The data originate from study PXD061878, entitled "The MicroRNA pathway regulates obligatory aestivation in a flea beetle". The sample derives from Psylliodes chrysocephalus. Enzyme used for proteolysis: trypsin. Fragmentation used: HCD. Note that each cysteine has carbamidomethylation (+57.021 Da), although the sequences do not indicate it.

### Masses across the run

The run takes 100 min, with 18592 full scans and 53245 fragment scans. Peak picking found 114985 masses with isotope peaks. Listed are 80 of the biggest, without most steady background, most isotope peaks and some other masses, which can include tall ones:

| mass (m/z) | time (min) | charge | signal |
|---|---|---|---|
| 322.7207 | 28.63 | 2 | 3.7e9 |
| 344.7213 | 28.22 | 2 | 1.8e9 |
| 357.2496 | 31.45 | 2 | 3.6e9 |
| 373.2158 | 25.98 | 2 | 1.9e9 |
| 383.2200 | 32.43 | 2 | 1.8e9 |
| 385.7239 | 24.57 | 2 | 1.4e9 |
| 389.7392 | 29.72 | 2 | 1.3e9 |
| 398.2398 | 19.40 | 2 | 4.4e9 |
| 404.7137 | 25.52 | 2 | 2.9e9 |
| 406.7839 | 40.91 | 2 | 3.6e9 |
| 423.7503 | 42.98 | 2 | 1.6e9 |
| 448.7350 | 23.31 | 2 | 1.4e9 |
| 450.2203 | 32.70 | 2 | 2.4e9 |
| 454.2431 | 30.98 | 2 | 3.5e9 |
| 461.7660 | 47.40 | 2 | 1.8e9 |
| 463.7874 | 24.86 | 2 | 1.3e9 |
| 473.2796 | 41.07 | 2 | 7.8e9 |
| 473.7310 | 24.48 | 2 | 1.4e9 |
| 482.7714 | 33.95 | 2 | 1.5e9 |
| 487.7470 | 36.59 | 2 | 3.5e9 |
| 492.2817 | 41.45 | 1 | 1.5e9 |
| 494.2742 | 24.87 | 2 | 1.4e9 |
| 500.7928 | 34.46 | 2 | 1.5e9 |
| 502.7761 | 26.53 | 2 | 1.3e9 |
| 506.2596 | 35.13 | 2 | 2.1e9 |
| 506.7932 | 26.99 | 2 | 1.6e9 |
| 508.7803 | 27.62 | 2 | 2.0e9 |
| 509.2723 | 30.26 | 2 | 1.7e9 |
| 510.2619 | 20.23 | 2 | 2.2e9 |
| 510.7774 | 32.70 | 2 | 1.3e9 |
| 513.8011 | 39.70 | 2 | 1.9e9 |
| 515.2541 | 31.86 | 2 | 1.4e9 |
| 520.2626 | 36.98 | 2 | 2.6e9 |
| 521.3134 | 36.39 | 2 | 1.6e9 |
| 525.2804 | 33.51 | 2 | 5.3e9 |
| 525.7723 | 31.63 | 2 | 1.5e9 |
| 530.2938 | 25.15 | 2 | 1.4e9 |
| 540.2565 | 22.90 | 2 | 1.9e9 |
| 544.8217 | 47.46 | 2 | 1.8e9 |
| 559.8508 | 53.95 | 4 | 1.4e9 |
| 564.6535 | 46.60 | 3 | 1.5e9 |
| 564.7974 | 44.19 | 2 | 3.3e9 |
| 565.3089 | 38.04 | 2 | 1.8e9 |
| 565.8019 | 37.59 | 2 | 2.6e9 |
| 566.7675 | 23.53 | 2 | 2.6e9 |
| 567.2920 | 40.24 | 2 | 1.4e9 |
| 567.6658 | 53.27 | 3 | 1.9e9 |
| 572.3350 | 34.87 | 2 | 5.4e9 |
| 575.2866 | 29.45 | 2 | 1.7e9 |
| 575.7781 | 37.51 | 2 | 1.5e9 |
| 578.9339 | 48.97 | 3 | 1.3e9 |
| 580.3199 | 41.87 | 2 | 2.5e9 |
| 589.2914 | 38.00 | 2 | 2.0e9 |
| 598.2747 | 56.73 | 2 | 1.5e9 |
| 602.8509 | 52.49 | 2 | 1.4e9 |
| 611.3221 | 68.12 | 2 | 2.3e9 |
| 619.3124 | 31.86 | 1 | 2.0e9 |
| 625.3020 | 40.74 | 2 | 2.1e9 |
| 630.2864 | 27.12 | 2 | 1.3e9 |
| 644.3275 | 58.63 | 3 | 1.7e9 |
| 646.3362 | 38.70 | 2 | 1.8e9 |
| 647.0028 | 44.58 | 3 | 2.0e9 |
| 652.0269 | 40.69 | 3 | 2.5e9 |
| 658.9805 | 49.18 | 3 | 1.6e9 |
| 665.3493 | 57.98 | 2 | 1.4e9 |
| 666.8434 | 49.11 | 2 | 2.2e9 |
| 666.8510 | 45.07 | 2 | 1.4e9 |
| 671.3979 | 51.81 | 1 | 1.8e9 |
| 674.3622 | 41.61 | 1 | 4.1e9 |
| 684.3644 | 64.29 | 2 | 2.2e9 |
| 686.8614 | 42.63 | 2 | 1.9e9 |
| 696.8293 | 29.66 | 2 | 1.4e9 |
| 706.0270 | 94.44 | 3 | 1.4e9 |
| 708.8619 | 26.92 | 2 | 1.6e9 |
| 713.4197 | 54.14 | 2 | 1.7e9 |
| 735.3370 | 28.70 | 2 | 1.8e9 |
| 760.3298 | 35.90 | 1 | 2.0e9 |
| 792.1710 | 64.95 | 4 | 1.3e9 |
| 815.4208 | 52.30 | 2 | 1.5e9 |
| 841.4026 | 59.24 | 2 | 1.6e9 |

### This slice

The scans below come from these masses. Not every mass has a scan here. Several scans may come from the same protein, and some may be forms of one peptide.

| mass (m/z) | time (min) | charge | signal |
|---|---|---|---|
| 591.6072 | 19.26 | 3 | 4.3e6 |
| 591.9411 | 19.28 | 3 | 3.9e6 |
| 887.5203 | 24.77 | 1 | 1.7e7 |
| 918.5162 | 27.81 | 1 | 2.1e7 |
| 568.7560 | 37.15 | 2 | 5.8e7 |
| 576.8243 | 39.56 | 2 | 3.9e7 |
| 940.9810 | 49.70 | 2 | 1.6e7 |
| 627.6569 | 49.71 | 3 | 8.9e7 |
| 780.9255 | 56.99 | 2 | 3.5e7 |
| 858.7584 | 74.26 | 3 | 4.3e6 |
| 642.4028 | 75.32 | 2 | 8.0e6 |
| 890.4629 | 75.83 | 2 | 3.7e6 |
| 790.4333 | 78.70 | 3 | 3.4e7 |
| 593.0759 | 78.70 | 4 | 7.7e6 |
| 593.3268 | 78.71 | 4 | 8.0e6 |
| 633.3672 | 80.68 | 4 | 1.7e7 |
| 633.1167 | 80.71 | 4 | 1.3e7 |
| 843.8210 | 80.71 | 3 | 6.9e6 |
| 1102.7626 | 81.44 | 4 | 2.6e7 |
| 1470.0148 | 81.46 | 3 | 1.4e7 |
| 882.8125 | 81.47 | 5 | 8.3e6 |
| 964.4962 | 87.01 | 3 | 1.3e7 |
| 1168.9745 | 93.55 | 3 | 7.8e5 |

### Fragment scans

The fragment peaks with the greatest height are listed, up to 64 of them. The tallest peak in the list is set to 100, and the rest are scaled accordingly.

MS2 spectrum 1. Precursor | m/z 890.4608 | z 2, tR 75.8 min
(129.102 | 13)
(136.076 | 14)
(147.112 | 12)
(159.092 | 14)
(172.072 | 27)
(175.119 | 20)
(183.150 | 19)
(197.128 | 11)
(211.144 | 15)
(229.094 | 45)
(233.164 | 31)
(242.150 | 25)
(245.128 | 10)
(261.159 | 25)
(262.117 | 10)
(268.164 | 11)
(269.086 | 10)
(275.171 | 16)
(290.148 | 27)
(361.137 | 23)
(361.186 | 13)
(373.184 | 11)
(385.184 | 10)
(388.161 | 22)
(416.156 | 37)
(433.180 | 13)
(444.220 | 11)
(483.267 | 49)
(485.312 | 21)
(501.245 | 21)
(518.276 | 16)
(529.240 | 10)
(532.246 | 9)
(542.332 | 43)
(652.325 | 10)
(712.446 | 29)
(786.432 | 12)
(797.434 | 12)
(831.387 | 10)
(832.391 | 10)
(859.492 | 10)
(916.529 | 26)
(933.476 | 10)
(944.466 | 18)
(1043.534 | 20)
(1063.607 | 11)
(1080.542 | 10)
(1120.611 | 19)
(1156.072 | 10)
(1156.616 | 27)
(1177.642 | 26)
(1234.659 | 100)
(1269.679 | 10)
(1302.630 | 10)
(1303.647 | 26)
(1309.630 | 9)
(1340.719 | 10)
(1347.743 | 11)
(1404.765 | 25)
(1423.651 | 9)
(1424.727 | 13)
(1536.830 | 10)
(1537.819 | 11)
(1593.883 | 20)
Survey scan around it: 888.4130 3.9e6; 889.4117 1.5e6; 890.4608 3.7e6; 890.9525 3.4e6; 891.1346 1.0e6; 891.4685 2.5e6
Labelled peaks:
  147.112 y1 +K
  275.171 y3 +GA
  485.312 y5 +PL
  542.332 y6 +G
  712.446 y8 +GL
  859.492 y9 +F
  916.529 y10 +G
  1063.607 y11 +F
  1120.611 y12 +G
  1177.642 y13 +G
  1234.659 y14 +G
  1347.743 y15 +I
  1404.765 y16 +G
  172.072 b2 +NG
  229.094 b3 +G
  433.180 b5 +FG
  129.102 y1-H2O
  416.156 b5-NH3
  529.240 b6-NH3
  183.150 int(PL-CO)
  211.144 int(PL)
  242.150 int(LGA)
  262.117 int(GGF)
  268.164 int(LGP)
Sequence: NGGFGIGGGFGFGLGPLGAK (prob. 99%)

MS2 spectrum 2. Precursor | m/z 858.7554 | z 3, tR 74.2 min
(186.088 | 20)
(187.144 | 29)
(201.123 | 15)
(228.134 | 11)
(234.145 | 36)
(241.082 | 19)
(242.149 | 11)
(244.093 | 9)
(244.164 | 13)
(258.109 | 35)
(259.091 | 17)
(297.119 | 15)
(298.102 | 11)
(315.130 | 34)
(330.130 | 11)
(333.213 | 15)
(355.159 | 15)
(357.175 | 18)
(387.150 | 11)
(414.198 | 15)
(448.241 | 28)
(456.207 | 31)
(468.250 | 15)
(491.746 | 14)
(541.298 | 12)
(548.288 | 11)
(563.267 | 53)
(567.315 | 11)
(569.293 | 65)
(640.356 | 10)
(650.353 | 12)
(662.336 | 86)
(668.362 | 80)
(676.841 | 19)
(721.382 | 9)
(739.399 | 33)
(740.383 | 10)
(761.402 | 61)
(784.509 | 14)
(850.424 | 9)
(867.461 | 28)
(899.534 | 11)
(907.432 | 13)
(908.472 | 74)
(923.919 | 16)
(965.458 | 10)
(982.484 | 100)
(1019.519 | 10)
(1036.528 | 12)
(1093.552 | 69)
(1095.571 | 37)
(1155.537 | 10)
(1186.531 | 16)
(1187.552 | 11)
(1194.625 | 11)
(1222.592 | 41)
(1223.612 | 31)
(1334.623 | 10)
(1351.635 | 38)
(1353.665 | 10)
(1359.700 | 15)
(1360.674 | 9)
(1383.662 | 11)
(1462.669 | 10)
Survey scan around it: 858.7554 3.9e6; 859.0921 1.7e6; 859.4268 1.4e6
Labelled peaks:
  234.145 y2 +SK
  333.213 y3 +V
  448.241 y4 +D
  563.267 y5 +D
  662.336 y6 +V
  761.402 y7 +V
  908.472 y8 +F
  1036.528 y9 +Q
  1093.552 y10 +G
  1222.592 y11 +E
  1351.635 y12 +E
  456.207 b4
  569.293 b5 +I
  668.362 b6 +V
  739.399 b7 +A
  867.461 b8 +Q
  982.484 b9 +D
  1095.571 b10 +L
  1462.669 y13-NH3
  650.353 b6-H2O
  721.382 b7-H2O
  850.424 b8-NH3
  965.458 b9-NH3
  541.298 a5
  186.088 int(GQ)
  241.082 int(EE-H2O)
  242.149 int(LQ)
  244.093 int(QD)
  258.109 int(QE)
  259.091 int(EE)
  315.130 int(AQD)
  330.130 int(VDD)
  355.159 int(PQE)
  357.175 int(QDL)
  387.150 int(QEE)
  414.198 int(VAQD)
  567.315 int(PQEIV)
Sequence: TPQEIVAQDLQEEGQFVVDDVSK (prob. 95%)

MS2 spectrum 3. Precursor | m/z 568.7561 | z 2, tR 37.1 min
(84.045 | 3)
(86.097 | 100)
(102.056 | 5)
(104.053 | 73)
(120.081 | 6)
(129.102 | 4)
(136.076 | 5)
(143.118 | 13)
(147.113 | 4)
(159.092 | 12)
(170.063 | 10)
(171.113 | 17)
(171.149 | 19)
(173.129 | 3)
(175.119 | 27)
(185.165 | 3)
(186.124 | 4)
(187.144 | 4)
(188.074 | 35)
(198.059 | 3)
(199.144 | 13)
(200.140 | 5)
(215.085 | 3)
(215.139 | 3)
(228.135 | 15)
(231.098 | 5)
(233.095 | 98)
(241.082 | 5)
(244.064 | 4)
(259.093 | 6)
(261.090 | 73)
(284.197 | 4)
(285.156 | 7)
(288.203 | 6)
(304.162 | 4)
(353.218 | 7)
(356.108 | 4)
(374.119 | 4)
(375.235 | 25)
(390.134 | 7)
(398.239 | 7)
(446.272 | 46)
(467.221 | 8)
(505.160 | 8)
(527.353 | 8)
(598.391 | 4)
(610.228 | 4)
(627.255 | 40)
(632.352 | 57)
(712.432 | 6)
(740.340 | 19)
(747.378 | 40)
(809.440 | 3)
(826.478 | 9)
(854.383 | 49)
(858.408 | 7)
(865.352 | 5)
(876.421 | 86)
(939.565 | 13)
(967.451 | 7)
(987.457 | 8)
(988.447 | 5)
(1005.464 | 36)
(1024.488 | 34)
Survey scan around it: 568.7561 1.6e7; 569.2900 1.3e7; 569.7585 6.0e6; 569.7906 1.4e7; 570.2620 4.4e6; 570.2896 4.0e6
Labelled peaks:
  175.119 y1 +R
  288.203 y2 +L
  375.235 y3 +S
  446.272 y4 +A
  632.352 y5 +W
  747.378 y6 +D
  876.421 y7 +E
  1005.464 y8 +E
  261.090 b2 +ME
  390.134 b3 +E
  505.160 b4 +D
  858.408 y7-H2O
  987.457 y8-H2O
  233.095 a2
  231.098 int(EE-CO)
  241.082 int(EE-H2O)
  259.093 int(EE)
  356.108 int(EED-H2O)
  374.119 int(EED)
  84.045 E-H2O immonium
  86.097 L/I immonium
  102.056 E immonium
  104.053 M immonium
  159.092 W immonium
Sequence: MEEDWASLR (prob. 99%)

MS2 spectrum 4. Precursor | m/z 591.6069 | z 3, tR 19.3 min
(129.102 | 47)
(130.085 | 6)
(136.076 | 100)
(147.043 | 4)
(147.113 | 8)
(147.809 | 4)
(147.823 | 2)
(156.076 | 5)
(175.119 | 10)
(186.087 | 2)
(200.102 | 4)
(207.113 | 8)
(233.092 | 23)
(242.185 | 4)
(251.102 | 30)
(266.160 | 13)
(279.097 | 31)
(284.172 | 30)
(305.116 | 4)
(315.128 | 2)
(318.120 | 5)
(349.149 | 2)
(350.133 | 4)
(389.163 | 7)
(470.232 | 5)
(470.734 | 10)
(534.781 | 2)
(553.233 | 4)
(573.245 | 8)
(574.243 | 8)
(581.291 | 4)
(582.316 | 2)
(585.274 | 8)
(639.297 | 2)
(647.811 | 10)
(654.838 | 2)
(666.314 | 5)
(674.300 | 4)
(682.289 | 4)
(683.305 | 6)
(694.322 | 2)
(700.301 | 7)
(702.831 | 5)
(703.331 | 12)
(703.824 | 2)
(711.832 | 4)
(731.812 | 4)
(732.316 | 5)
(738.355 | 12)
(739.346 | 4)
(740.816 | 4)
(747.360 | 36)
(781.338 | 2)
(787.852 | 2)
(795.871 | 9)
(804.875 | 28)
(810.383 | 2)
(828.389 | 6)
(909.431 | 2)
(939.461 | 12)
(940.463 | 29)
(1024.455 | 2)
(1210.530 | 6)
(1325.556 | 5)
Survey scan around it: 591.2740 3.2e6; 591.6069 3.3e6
Labelled peaks:
  147.113 y1 +K
  284.172 y2 +H
  200.102 y3^2+ +D
  585.274 y4 +W
  700.301 y5 +D
  828.389 y6 +K
  647.811 y10^2+
  711.832 y11^2+ +Q
  747.360 y12^2+ +A
  804.875 y13^2+ +D
  279.097 b2 +YD
  350.133 b3 +A
  129.102 y1-H2O
  130.085 y1-NH3
  266.160 y2-H2O
  682.289 y5-H2O
  810.383 y6-H2O
  581.291 y9-H2O^2+
  639.297 y10-NH3^2+
  702.831 y11-H2O^2+
  703.331 y11-NH3^2+
  738.355 y12-H2O^2+
  795.871 y13-H2O^2+
  251.102 a2
  242.185 int(LK)
  315.128 int(DAQ)
  136.076 Y immonium
Sequence: YDAQDTHLKDWDHK selected as M+1 (prob. 99%)

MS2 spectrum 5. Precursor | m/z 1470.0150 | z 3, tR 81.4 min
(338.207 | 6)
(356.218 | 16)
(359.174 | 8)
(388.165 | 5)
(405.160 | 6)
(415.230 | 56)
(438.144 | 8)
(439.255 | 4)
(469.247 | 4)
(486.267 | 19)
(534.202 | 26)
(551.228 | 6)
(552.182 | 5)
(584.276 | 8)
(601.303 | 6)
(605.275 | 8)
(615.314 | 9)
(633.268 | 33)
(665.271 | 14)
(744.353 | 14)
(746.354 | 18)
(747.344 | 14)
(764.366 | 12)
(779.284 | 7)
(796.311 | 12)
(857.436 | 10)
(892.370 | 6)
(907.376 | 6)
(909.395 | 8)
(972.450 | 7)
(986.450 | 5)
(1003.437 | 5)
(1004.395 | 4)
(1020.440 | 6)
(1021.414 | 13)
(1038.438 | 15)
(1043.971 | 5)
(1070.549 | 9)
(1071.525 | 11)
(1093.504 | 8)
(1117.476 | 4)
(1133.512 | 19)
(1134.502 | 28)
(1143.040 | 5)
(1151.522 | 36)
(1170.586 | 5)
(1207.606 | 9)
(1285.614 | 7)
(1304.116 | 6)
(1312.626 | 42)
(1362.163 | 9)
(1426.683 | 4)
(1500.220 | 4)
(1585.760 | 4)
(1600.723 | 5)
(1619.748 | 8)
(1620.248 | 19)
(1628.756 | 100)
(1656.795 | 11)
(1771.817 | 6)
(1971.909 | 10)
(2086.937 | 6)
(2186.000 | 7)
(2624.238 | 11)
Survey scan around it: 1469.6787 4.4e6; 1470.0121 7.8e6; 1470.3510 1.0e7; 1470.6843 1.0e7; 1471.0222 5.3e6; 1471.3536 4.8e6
Labelled peaks:
  415.230 y4
  486.267 y5 +A
  615.314 y6 +E
  744.353 y7 +E
  857.436 y8 +I
  1070.549 y10 +NV
  1207.606 y11 +H
  1585.760 y14 +NTY
  1656.795 y15 +A
  1771.817 y16 +D
  1971.909 y18 +AE
  986.450 y18^2+
  2086.937 y19 +D
  1043.971 y19^2+
  2186.000 y20 +V
  1093.504 y20^2+
  1143.040 y21^2+ +V
  2624.238 y24 +PEL
  1312.626 y24^2+
  1362.163 y25^2+ +V
  1426.683 y26^2+ +E
  1500.220 y27^2+ +F
  1628.756 y29^2+ +PC
  356.218 b3 +EIL
  601.303 b5 +MN
  764.366 b6 +Y
  1038.438 b8 +CN
  1151.522 b9 +I
  1304.116 y24-NH3^2+
  1619.748 y29-H2O^2+
  1620.248 y29-NH3^2+
  338.207 b3-H2O
  469.247 b4-H2O
  584.276 b5-NH3
  746.354 b6-H2O
  747.344 b6-NH3
  907.376 b7-NH3
  1021.414 b8-NH3
  1133.512 b9-H2O
  1134.502 b9-NH3
  359.174 int(LMN)
  388.165 int(CNI)
  405.160 int(PCF)
  438.144 int(NYC)
  439.255 int(VPEL)
  534.202 int(PCFE)
  551.228 int(YCNI)
  633.268 int(PCFEV)
Sequence: EILMNYCNIPCFEVPELVVDAEDANTYHNVIEEAPGNK selected as M+1 (prob. 99%)

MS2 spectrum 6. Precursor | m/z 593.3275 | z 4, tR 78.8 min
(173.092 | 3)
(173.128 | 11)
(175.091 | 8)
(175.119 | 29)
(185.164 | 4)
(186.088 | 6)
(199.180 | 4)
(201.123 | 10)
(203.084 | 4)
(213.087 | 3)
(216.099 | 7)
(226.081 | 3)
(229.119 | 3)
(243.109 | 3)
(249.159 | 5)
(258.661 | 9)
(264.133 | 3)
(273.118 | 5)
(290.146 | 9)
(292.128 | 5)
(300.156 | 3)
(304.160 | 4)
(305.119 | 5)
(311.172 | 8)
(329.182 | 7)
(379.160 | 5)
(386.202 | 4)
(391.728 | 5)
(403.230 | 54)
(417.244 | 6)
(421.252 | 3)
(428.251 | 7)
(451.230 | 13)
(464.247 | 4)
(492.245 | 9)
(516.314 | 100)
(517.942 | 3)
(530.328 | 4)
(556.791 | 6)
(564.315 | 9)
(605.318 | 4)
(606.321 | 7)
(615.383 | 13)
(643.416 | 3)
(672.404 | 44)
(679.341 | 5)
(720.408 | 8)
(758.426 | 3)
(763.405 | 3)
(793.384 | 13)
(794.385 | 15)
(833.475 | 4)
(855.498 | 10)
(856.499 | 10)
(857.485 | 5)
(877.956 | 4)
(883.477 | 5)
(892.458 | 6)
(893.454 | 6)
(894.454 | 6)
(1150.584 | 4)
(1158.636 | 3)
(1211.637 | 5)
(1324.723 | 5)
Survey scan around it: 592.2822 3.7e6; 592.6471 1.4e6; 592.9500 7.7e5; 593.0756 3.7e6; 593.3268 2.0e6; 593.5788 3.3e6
Labelled peaks:
  175.119 y1 +R
  290.146 y2 +D
  403.230 y3 +L
  516.314 y4 +I
  258.661 y4^2+
  615.383 y5 +V
  672.404 y6 +G
  857.485 y8 +GQ
  201.123 b2 +LS
  329.182 b3 +Q
  492.245 b4 +Y
  556.791 b10^2+
  1211.637 b11 +V
  606.321 b11^2+
  1324.723 b12 +L
  877.956 b17^2+
  273.118 y2-NH3
  386.202 y3-NH3
  391.728 y7-H2O^2+
  311.172 b3-H2O
  173.128 a2
  186.088 int(GQ)
  216.099 int(SQ)
  229.119 int(ID)
  243.109 int(GQG)
  264.133 int(QY-CO)
  292.128 int(QY)
  300.156 int(IDA)
  379.160 int(SQY)
Sequence: LSQYIDALAHVLSTGQGVILDR selected as M+1 (prob. 99%)

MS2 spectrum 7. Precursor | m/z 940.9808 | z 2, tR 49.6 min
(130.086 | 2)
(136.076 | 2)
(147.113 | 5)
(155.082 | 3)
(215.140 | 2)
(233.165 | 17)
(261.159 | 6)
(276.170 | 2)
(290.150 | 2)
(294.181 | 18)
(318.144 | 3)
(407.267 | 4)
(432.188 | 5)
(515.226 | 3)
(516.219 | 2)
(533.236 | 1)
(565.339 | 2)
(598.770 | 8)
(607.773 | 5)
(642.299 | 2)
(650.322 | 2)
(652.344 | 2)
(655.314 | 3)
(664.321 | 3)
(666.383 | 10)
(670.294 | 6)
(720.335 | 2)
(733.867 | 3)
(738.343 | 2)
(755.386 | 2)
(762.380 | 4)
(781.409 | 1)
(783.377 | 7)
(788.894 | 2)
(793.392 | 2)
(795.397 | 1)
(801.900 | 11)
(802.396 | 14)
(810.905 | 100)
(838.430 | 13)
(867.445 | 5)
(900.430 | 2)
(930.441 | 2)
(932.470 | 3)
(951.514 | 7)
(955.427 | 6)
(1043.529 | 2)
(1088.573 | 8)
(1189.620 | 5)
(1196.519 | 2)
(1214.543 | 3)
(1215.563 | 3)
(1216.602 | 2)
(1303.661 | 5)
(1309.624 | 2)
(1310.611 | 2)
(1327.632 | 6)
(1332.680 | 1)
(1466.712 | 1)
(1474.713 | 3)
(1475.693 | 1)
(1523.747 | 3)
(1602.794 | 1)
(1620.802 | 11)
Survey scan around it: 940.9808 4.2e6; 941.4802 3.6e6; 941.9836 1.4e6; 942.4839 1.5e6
Labelled peaks:
  147.113 y1 +K
  294.181 y2 +F
  407.267 y3 +I
  565.339 y5 +GT
  666.383 y6 +T
  781.409 y7 +D
  838.430 y8 +G
  951.514 y9 +L
  1088.573 y10 +H
  1189.620 y11 +T
  1303.661 y12 +N
  733.867 y13^2+ +Y
  1523.747 y14 +G
  762.380 y14^2+
  1620.802 y15 +P
  810.905 y15^2+
  867.445 y16^2+ +L
  261.159 b2 +FL
  793.392 b7
  930.441 b8 +H
  1043.529 b9 +L
  130.086 y1-NH3
  276.170 y2-H2O
  1602.794 y15-H2O
  801.900 y15-H2O^2+
  802.396 y15-NH3^2+
  233.165 a2
  932.470 precursor-NH3^2+
  155.082 int(PG)
  215.140 int(TI)
  318.144 int(PGY)
  432.188 int(PGYN)
  516.219 int(YNTH)
  533.236 int(PGYNT)
  670.294 int(PGYNTH)
  136.076 Y immonium
Sequence: FLPGYNTHLGDTGTIFK (prob. 99%)

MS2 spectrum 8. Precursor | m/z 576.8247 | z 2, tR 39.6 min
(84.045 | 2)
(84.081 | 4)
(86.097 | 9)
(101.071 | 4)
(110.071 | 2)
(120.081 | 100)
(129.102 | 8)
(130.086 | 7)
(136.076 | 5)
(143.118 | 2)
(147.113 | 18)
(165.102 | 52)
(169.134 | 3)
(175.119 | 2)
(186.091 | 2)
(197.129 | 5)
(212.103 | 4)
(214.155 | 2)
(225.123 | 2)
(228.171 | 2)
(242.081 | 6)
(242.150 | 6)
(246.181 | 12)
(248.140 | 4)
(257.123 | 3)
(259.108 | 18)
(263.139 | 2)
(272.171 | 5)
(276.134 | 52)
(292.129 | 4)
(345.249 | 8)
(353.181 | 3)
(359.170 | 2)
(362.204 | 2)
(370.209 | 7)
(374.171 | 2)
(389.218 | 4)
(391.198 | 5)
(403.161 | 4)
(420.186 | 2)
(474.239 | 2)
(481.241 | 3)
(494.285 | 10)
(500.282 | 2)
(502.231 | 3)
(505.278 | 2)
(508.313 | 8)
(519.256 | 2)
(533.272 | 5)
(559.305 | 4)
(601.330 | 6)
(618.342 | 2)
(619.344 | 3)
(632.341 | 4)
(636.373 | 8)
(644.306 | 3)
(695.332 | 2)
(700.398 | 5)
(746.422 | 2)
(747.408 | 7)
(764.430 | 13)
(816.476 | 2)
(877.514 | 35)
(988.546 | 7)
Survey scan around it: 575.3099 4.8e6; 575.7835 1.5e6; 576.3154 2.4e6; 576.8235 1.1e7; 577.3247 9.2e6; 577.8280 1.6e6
Labelled peaks:
  147.113 y1 +K
  246.181 y2 +V
  345.249 y3 +V
  508.313 y4 +Y
  636.373 y5 +Q
  764.430 y6 +Q
  877.514 y7 +L
  276.134 b2 +FQ
  389.218 b3 +L
  129.102 y1-H2O
  130.086 y1-NH3
  228.171 y2-H2O
  619.344 y5-NH3
  747.408 y6-NH3
  988.546 y8-NH3
  259.108 b2-NH3
  248.140 a2
  214.155 int(QL-CO)
  242.150 int(QL)
  257.123 int(QQ)
  263.139 int(YV)
  292.129 int(QY)
  370.209 int(QLQ)
  391.198 int(QYV)
  420.186 int(QQY)
  519.256 int(QQYV)
  533.272 int(LQQY)
  84.045 Q-NH3 immonium
  84.081 K-NH3 immonium
  86.097 L/I immonium
  101.071 Q immonium
  120.081 F immonium
  136.076 Y immonium
Sequence: FQLQQYVVK (prob. 99%)

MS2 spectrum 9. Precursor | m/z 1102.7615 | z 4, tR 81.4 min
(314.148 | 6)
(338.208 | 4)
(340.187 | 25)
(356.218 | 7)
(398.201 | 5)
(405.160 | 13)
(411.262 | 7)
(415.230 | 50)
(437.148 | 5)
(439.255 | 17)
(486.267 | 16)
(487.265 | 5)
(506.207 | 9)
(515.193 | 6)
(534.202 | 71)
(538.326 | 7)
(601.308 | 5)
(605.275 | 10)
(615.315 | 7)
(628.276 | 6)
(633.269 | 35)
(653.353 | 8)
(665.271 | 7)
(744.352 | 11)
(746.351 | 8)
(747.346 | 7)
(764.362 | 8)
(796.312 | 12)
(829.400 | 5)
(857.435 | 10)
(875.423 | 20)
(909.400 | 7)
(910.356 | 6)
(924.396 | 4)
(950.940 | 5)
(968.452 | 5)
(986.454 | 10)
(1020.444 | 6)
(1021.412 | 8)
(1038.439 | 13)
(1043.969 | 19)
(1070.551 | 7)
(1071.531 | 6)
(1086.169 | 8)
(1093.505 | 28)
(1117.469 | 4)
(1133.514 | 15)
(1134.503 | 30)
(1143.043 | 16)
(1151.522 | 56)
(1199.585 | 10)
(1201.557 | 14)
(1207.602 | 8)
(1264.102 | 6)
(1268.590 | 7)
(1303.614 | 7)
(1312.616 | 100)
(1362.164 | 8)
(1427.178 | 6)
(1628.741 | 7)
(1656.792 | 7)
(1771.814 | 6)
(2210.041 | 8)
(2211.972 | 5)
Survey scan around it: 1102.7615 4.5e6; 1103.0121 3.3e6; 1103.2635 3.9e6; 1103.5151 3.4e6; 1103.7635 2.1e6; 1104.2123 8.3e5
Labelled peaks:
  415.230 y4
  486.267 y5 +A
  615.315 y6 +E
  744.352 y7 +E
  857.435 y8 +I
  1070.551 y10 +NV
  1207.602 y11 +H
  1656.792 y15
  1771.814 y16 +D
  950.940 y17^2+ +E
  986.454 y18^2+ +A
  1043.969 y19^2+ +D
  1093.505 y20^2+ +V
  1143.043 y21^2+ +V
  1199.585 y22^2+ +L
  1264.102 y23^2+ +E
  1312.616 y24^2+ +P
  875.423 y24^3+
  1362.164 y25^2+ +V
  1628.741 y29^2+
  1086.169 y29^3+
  356.218 b3 +EIL
  487.265 b4 +M
  601.308 b5 +N
  764.362 b6 +Y
  924.396 b7 +C
  1038.439 b8 +N
  1151.522 b9 +I
  398.201 y4-NH3
  1303.614 y24-H2O^2+
  338.208 b3-H2O
  746.351 b6-H2O
  747.346 b6-NH3
  1020.444 b8-H2O
  1021.412 b8-NH3
  1133.514 b9-H2O
  1134.503 b9-NH3
  340.187 int(PEL)
  405.160 int(PCF)
  437.148 int(CFE)
  439.255 int(VPEL)
  534.202 int(PCFE)
  538.326 int(PELVV)
  633.269 int(PCFEV)
  653.353 int(PELVVD)
Sequence: EILMNYCNIPCFEVPELVVDAEDANTYHNVIEEAPGNK selected as M+1 (prob. 99%)

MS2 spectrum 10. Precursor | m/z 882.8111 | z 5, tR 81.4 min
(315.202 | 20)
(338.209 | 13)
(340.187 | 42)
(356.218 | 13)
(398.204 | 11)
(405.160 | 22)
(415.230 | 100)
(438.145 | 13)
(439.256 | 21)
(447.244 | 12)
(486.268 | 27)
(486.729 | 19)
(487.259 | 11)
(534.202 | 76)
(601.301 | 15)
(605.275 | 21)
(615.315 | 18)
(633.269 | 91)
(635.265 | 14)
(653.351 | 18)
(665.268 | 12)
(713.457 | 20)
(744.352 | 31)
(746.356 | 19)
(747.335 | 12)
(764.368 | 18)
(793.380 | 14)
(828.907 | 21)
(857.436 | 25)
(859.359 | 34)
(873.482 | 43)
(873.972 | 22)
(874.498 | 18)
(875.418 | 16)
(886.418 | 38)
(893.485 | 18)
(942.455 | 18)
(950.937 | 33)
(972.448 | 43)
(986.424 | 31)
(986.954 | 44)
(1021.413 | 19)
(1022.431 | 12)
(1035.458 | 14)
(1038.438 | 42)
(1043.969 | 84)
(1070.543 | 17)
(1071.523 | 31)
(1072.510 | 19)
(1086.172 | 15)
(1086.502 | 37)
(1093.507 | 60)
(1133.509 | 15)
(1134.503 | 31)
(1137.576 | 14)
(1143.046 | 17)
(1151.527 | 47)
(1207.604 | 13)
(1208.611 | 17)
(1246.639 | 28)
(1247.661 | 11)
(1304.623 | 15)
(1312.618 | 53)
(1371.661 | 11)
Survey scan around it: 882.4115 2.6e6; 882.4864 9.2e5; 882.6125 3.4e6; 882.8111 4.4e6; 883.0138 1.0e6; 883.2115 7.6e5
Labelled peaks:
  415.230 y4
  486.268 y5 +A
  615.315 y6 +E
  744.352 y7 +E
  857.436 y8 +I
  1070.543 y10 +NV
  1207.604 y11 +H
  793.380 y14^2+ +NTY
  828.907 y15^2+ +A
  886.418 y16^2+ +D
  950.937 y17^2+ +E
  1043.969 y19^2+ +DA
  1093.507 y20^2+ +V
  1143.046 y21^2+ +V
  1312.618 y24^2+ +PEL
  875.418 y24^3+
  1086.172 y29^3+
  356.218 b3 +EIL
  487.259 b4 +M
  601.301 b5 +N
  764.368 b6 +Y
  1038.438 b8 +CN
  1151.527 b9 +I
  398.204 y4-NH3
  1035.458 y19-NH3^2+
  338.209 b3-H2O
  746.356 b6-H2O
  747.335 b6-NH3
  1021.413 b8-NH3
  1133.509 b9-H2O
  1134.503 b9-NH3
  340.187 int(PEL)
  405.160 int(PCF)
  438.145 int(NYC)
  439.256 int(VPEL)
  534.202 int(PCFE)
  633.269 int(PCFEV)
  653.351 int(PELVVD)
  1086.502 y29^3+ isotope
  1208.611 y11 isotope
Sequence: EILMNYCNIPCFEVPELVVDAEDANTYHNVIEEAPGNK selected as M+3 (prob. 99%)

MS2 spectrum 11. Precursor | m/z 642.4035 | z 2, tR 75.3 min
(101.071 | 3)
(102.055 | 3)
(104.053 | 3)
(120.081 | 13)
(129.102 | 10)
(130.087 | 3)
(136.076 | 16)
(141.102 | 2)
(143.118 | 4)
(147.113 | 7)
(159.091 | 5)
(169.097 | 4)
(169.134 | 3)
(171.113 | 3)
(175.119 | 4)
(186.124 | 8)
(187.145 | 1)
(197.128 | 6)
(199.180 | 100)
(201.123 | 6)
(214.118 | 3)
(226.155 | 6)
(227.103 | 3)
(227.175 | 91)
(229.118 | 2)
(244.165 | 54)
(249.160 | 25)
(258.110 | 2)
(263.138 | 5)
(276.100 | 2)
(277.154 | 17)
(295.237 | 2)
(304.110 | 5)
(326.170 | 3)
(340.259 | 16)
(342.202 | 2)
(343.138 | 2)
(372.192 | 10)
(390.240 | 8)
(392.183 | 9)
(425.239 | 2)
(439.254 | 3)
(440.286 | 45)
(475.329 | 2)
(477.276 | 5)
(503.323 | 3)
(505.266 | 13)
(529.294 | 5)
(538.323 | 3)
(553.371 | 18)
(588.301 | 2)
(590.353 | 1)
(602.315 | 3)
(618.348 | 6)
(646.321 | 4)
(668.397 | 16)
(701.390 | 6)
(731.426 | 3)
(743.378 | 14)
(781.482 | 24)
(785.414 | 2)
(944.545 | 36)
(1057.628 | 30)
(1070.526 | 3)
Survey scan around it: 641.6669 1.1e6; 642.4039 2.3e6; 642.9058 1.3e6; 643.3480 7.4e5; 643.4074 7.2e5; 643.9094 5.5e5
Labelled peaks:
  147.113 y1 +K
  244.165 y2 +P
  440.286 y4 +PV
  553.371 y5 +I
  668.397 y6 +D
  781.482 y7 +L
  944.545 y8 +Y
  1057.628 y9 +I
  227.175 b2 +LI
  340.259 b3 +I
  503.323 b4 +Y
  129.102 y1-H2O
  130.087 y1-NH3
  226.155 y2-H2O
  199.180 a2
  475.329 a4
  169.134 int(PV-CO)
  197.128 int(PV)
  201.123 int(LD-CO)
  229.118 int(LD)
  249.160 int(IY-CO)
  277.154 int(IY)
  326.170 int(DIP)
  342.202 int(LDI)
  390.240 int(IIY)
  392.183 int(YLD)
  425.239 int(DIPV)
  439.254 int(LDIP)
  505.266 int(IYLD)
  136.076 Y immonium
Sequence: LIIYLDIPVPK (prob. 99%)

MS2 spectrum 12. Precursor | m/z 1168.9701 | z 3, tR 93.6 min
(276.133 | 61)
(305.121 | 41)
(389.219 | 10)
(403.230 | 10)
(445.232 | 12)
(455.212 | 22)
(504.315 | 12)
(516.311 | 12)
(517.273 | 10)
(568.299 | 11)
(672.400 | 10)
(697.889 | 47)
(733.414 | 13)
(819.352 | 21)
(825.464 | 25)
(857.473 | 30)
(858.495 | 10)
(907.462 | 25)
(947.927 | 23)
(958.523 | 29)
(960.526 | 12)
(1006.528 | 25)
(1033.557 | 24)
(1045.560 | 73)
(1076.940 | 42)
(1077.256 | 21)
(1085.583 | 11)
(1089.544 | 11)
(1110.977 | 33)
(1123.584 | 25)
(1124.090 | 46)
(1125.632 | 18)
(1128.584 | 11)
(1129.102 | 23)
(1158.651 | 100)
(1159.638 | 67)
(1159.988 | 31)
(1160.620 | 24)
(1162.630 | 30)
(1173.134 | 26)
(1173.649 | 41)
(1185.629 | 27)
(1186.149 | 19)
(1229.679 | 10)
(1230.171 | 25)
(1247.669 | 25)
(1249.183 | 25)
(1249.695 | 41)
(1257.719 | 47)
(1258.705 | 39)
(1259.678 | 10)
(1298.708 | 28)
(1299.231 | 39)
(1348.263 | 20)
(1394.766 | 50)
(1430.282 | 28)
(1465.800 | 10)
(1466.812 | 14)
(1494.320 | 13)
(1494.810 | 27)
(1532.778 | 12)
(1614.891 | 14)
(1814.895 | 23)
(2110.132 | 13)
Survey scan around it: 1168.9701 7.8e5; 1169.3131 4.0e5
Labelled peaks:
  403.230 y3 +LDR
  516.311 y4 +I
  672.400 y6 +GV
  857.473 y8 +GQ
  958.523 y9 +T
  1045.560 y10 +S
  1158.651 y11 +L
  1257.719 y12 +V
  1394.766 y13 +H
  697.889 y13^2+
  1465.800 y14 +A
  733.414 y14^2+
  825.464 y16^2+ +AL
  1085.583 y20^2+
  1129.102 y21^2+ +S
  1185.629 y22^2+ +L
  1249.695 y23^2+ +K
  1299.231 y24^2+ +V
  1430.282 y26^2+ +YV
  1494.320 y27^2+ +Q
  1614.891 y29^2+ +LQ
  276.133 b2 +FQ
  389.219 b3 +L
  517.273 b4 +Q
  907.462 b7 +QYV
  1006.528 b8 +V
  2110.132 b18
  1124.090 b19^2+ +H
  1173.649 b20^2+ +V
  1230.171 b21^2+ +L
  1494.810 b27^2+
  1162.630 precursor-H2O^3+
  1466.812 y14 isotope
Sequence: FQLQQYVVKLSQ(deam)YIDALAHVLSTGQGVILDR selected as M+1 (prob. 90%)

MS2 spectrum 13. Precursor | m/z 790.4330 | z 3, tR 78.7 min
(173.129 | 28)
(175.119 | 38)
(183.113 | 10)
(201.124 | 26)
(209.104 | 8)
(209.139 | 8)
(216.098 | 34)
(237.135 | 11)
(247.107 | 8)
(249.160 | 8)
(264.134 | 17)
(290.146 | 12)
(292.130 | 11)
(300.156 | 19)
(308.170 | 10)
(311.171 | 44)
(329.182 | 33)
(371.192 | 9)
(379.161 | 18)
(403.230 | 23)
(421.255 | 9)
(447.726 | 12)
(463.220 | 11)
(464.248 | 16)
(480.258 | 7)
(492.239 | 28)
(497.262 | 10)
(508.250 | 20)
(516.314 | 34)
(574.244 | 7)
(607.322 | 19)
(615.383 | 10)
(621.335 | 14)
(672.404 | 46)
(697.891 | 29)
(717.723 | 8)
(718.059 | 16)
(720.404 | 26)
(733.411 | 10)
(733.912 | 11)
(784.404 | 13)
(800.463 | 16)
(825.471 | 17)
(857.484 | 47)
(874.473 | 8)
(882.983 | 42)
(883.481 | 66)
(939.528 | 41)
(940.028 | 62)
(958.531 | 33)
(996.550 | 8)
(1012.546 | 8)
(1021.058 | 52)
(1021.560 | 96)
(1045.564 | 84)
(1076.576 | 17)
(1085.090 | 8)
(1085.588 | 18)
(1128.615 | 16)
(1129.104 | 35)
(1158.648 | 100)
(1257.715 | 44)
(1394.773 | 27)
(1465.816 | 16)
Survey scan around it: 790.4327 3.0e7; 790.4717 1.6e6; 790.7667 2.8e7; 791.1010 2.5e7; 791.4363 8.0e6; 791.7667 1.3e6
Labelled peaks:
  175.119 y1 +R
  290.146 y2 +D
  403.230 y3 +L
  516.314 y4 +I
  615.383 y5 +V
  672.404 y6 +G
  800.463 y7 +Q
  857.484 y8 +G
  958.531 y9 +T
  1045.564 y10 +S
  1158.648 y11 +L
  1257.715 y12 +V
  1394.773 y13 +H
  697.891 y13^2+
  1465.816 y14 +A
  733.411 y14^2+
  825.471 y16^2+ +AL
  882.983 y17^2+ +D
  939.528 y18^2+ +I
  1021.058 y19^2+ +Y
  1085.090 y20^2+ +Q
  201.124 b2 +LS
  329.182 b3 +Q
  874.473 y17-NH3^2+
  1012.546 y19-NH3^2+
  1076.576 y20-NH3^2+
  183.113 b2-H2O
  311.171 b3-H2O
  173.129 a2
  209.104 int(AH)
  209.139 int(HV-CO)
  216.098 int(SQ)
  237.135 int(HV)
  264.134 int(QY-CO)
  292.130 int(QY)
  300.156 int(IDA)
  308.170 int(AHV)
  371.192 int(DALA)
  379.161 int(SQY)
  421.255 int(LAHV)
  463.220 int(YIDA)
  733.912 y14^2+ isotope
  883.481 y17^2+ isotope
  940.028 y18^2+ isotope
  1021.560 y19^2+ isotope
  1085.588 y20^2+ isotope
Sequence: LSQYIDALAHVLSTGQGVILDR (prob. 99%)

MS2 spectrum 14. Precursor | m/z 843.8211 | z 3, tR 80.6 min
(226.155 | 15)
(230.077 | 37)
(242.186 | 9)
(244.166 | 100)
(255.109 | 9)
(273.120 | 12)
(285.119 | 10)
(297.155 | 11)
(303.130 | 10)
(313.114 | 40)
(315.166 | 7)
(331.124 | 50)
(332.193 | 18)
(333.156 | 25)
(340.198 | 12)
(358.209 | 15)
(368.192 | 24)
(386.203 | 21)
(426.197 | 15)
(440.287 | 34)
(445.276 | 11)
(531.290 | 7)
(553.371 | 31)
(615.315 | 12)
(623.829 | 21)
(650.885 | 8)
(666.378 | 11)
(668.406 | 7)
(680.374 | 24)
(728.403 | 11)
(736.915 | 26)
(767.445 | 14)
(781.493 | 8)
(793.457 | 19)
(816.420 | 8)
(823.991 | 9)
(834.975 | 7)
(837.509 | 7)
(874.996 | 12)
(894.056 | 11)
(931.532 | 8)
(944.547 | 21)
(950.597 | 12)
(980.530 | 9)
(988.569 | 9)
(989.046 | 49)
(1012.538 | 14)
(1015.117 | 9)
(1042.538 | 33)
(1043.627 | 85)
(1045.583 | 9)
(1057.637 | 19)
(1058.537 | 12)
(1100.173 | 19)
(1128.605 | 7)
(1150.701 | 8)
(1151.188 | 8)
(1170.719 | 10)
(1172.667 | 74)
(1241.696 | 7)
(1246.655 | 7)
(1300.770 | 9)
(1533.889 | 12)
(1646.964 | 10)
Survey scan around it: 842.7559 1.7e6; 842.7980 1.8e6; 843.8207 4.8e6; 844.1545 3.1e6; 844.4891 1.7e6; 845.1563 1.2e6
Relative to scan 11, this peptide measures about 1245.65 Da heavier. The peaks in common include that scan's y2, y4, y5, y6, y8 and y9.
Labelled peaks:
  244.166 y2 +PK
  440.287 y4 +PV
  553.371 y5 +I
  668.406 y6 +D
  944.547 y8 +YL
  1057.637 y9 +I
  1170.719 y10 +I
  837.509 y14^2+
  894.056 y15^2+ +L
  950.597 y16^2+ +L
  1015.117 y17^2+ +E
  1043.627 y18^2+ +G
  1100.173 y19^2+ +I
  1150.701 y20^2+ +T
  230.077 b2 +DN
  331.124 b3 +T
  1012.538 b9
  1246.655 b11 +PH
  623.829 b11^2+
  680.374 b12^2+ +L
  736.915 b13^2+ +I
  793.457 b14^2+ +I
  874.996 b15^2+ +Y
  931.532 b16^2+ +L
  989.046 b17^2+ +D
  1045.583 b18^2+ +I
  226.155 y2-H2O
  313.114 b3-H2O
  426.197 b4-H2O
  615.315 b11-NH3^2+
  728.403 b13-NH3^2+
  980.530 b17-NH3^2+
  303.130 a3
  386.203 int(NTIG)
Sequence: DNTIGELLRPHLIIYLDIPVPK (prob. 99%)

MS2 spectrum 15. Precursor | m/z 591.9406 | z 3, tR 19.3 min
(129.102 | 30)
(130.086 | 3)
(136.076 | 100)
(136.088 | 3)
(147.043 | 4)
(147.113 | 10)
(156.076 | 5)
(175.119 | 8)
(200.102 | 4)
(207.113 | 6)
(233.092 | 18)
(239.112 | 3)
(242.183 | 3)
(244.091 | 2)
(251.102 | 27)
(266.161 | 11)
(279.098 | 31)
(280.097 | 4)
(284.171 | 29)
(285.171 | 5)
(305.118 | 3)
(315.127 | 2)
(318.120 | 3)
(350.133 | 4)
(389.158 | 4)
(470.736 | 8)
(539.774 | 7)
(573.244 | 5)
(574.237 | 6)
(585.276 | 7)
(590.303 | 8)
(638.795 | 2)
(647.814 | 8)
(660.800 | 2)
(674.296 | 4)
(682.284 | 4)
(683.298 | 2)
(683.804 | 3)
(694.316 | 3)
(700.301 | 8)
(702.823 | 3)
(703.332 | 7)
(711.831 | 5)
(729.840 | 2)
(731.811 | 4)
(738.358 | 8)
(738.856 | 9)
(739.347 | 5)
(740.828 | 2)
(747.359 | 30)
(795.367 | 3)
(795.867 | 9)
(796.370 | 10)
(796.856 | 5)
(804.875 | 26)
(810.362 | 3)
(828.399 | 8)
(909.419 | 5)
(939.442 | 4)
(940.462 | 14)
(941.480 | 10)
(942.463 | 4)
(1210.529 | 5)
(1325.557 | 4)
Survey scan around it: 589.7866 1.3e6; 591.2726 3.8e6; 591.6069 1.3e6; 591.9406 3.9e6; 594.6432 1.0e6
Labelled peaks:
  147.113 y1 +K
  284.171 y2 +H
  200.102 y3^2+ +D
  585.276 y4 +W
  700.301 y5 +D
  828.399 y6 +K
  941.480 y7 +L
  539.774 y8^2+ +H
  590.303 y9^2+ +T
  647.814 y10^2+ +D
  711.831 y11^2+ +Q
  747.359 y12^2+ +A
  804.875 y13^2+ +D
  279.098 b2 +YD
  350.133 b3 +A
  129.102 y1-H2O
  130.086 y1-NH3
  266.161 y2-H2O
  682.284 y5-H2O
  703.332 y11-NH3^2+
  738.358 y12-H2O^2+
  738.856 y12-NH3^2+
  795.867 y13-H2O^2+
  796.370 y13-NH3^2+
  251.102 a2
  239.112 int(TH)
  242.183 int(LK)
  244.091 int(QD)
  315.127 int(DAQ)
  136.076 Y immonium
Sequence: YDAQDTHLKDWDHK selected as M+2 (prob. 99%)

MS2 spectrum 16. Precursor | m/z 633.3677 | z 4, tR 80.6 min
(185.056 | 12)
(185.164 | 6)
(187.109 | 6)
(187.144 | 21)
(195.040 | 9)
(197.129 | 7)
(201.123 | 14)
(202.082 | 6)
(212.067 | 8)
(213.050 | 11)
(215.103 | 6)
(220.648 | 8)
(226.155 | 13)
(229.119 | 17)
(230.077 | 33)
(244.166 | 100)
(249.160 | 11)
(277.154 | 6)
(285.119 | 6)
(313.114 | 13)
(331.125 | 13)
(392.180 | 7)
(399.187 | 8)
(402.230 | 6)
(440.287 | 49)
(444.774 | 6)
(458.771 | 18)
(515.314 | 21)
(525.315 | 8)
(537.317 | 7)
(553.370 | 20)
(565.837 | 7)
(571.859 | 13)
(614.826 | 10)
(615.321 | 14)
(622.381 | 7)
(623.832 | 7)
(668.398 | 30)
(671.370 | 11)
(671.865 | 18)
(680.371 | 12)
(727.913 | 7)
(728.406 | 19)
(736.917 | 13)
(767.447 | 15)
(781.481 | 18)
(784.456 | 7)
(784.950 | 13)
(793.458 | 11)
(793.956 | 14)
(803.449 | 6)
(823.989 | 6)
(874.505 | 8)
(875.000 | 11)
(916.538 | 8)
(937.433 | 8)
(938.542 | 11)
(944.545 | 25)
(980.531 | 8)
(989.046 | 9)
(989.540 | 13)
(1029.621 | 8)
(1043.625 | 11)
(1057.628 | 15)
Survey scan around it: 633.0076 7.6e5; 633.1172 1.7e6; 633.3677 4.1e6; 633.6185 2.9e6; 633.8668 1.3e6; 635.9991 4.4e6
Labelled peaks:
  244.166 y2 +PK
  440.287 y4 +PV
  220.648 y4^2+
  553.370 y5 +I
  668.398 y6 +D
  781.481 y7 +L
  944.545 y8 +Y
  1057.628 y9 +I
  1043.625 y18^2+
  230.077 b2 +DN
  331.125 b3 +T
  623.832 b11^2+
  680.371 b12^2+ +L
  736.917 b13^2+ +I
  793.458 b14^2+ +I
  989.046 b17^2+ +YLD
  226.155 y2-H2O
  212.067 b2-H2O
  213.050 b2-NH3
  313.114 b3-H2O
  614.826 b11-H2O^2+
  615.321 b11-NH3^2+
  671.370 b12-H2O^2+
  671.865 b12-NH3^2+
  727.913 b13-H2O^2+
  728.406 b13-NH3^2+
  784.456 b14-H2O^2+
  784.950 b14-NH3^2+
  980.531 b17-NH3^2+
  202.082 a2
  197.129 int(PV)
  201.123 int(LD-CO)
  229.119 int(LD)
  249.160 int(IY-CO)
  277.154 int(IY)
  392.180 int(YLD)
  793.956 b14^2+ isotope
  989.540 b17^2+ isotope
Sequence: DNTIGELLRPHLIIYLDIPVPK selected as M+1 (prob. 99%)

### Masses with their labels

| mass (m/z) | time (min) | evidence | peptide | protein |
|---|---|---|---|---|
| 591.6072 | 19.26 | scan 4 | YDAQDTHLKDWDHK selected as M+1 | NADH dehydrogenase [ubiquinone] 1 alpha subcomplex subunit 10, mitochondrial (A0A9P0CRQ9) |
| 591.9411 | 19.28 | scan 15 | YDAQDTHLKDWDHK selected as M+2 | NADH dehydrogenase [ubiquinone] 1 alpha subcomplex subunit 10, mitochondrial (A0A9P0CRQ9) |
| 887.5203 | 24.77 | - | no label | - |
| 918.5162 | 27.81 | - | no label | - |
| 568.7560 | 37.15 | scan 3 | MEEDWASLR | NADH dehydrogenase [ubiquinone] 1 alpha subcomplex subunit 10, mitochondrial (A0A9P0CRQ9) |
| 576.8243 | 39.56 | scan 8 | FQLQQYVVK | NADH dehydrogenase [ubiquinone] 1 alpha subcomplex subunit 10, mitochondrial (A0A9P0CRQ9) |
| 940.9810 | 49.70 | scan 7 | FLPGYNTHLGDTGTIFK | NADH dehydrogenase [ubiquinone] 1 alpha subcomplex subunit 10, mitochondrial (A0A9P0CRQ9) |
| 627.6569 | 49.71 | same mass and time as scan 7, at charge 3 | FLPGYNTHLGDTGTIFK | NADH dehydrogenase [ubiquinone] 1 alpha subcomplex subunit 10, mitochondrial (A0A9P0CRQ9) |
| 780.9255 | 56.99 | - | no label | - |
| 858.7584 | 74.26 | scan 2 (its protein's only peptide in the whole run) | TPQEIVAQDLQEEGQFVVDDVSK | Dynein light chain Tctex-type (A0A9P0D7E8) (rests on one peptide) |
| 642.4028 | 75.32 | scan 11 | LIIYLDIPVPK | NADH dehydrogenase [ubiquinone] 1 alpha subcomplex subunit 10, mitochondrial (A0A9P0CRQ9) |
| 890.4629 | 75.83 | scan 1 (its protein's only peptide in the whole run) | NGGFGIGGGFGFGLGPLGAK | Uncharacterized protein (A0A9P0CJY5) (rests on one peptide) |
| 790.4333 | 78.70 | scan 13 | LSQYIDALAHVLSTGQGVILDR | NADH dehydrogenase [ubiquinone] 1 alpha subcomplex subunit 10, mitochondrial (A0A9P0CRQ9) |
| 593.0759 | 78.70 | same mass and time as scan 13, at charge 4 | LSQYIDALAHVLSTGQGVILDR | NADH dehydrogenase [ubiquinone] 1 alpha subcomplex subunit 10, mitochondrial (A0A9P0CRQ9) |
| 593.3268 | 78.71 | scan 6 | LSQYIDALAHVLSTGQGVILDR selected as M+1 | NADH dehydrogenase [ubiquinone] 1 alpha subcomplex subunit 10, mitochondrial (A0A9P0CRQ9) |
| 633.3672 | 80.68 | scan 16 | DNTIGELLRPHLIIYLDIPVPK selected as M+1 | NADH dehydrogenase [ubiquinone] 1 alpha subcomplex subunit 10, mitochondrial (A0A9P0CRQ9) |
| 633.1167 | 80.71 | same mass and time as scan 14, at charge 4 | DNTIGELLRPHLIIYLDIPVPK | NADH dehydrogenase [ubiquinone] 1 alpha subcomplex subunit 10, mitochondrial (A0A9P0CRQ9) |
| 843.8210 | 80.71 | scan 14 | DNTIGELLRPHLIIYLDIPVPK | NADH dehydrogenase [ubiquinone] 1 alpha subcomplex subunit 10, mitochondrial (A0A9P0CRQ9) |
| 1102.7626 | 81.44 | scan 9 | EILMNYCNIPCFEVPELVVDAEDANTYHNVIEEAPGNK selected as M+1 | NADH dehydrogenase [ubiquinone] 1 alpha subcomplex subunit 10, mitochondrial (A0A9P0CRQ9) |
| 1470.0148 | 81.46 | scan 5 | EILMNYCNIPCFEVPELVVDAEDANTYHNVIEEAPGNK selected as M+1 | NADH dehydrogenase [ubiquinone] 1 alpha subcomplex subunit 10, mitochondrial (A0A9P0CRQ9) |
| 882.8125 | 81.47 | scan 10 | EILMNYCNIPCFEVPELVVDAEDANTYHNVIEEAPGNK selected as M+3 | NADH dehydrogenase [ubiquinone] 1 alpha subcomplex subunit 10, mitochondrial (A0A9P0CRQ9) |
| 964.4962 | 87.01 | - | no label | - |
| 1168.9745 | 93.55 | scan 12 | FQLQQYVVKLSQ(deam)YIDALAHVLSTGQGVILDR selected as M+1 | NADH dehydrogenase [ubiquinone] 1 alpha subcomplex subunit 10, mitochondrial (A0A9P0CRQ9) |

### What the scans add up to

- Scans 3, 4, 5, 6, 7, 8, 9, 10, 11, 12, 13, 14, 15 and 16: 9 peptides of NADH dehydrogenase [ubiquinone] 1 alpha subcomplex subunit 10, mitochondrial (PSYICH_LOCUS6308, A0A9P0CRQ9). These scans cover residues 153-183, 214-235, 306-328 and 336-390 of its 407 residues.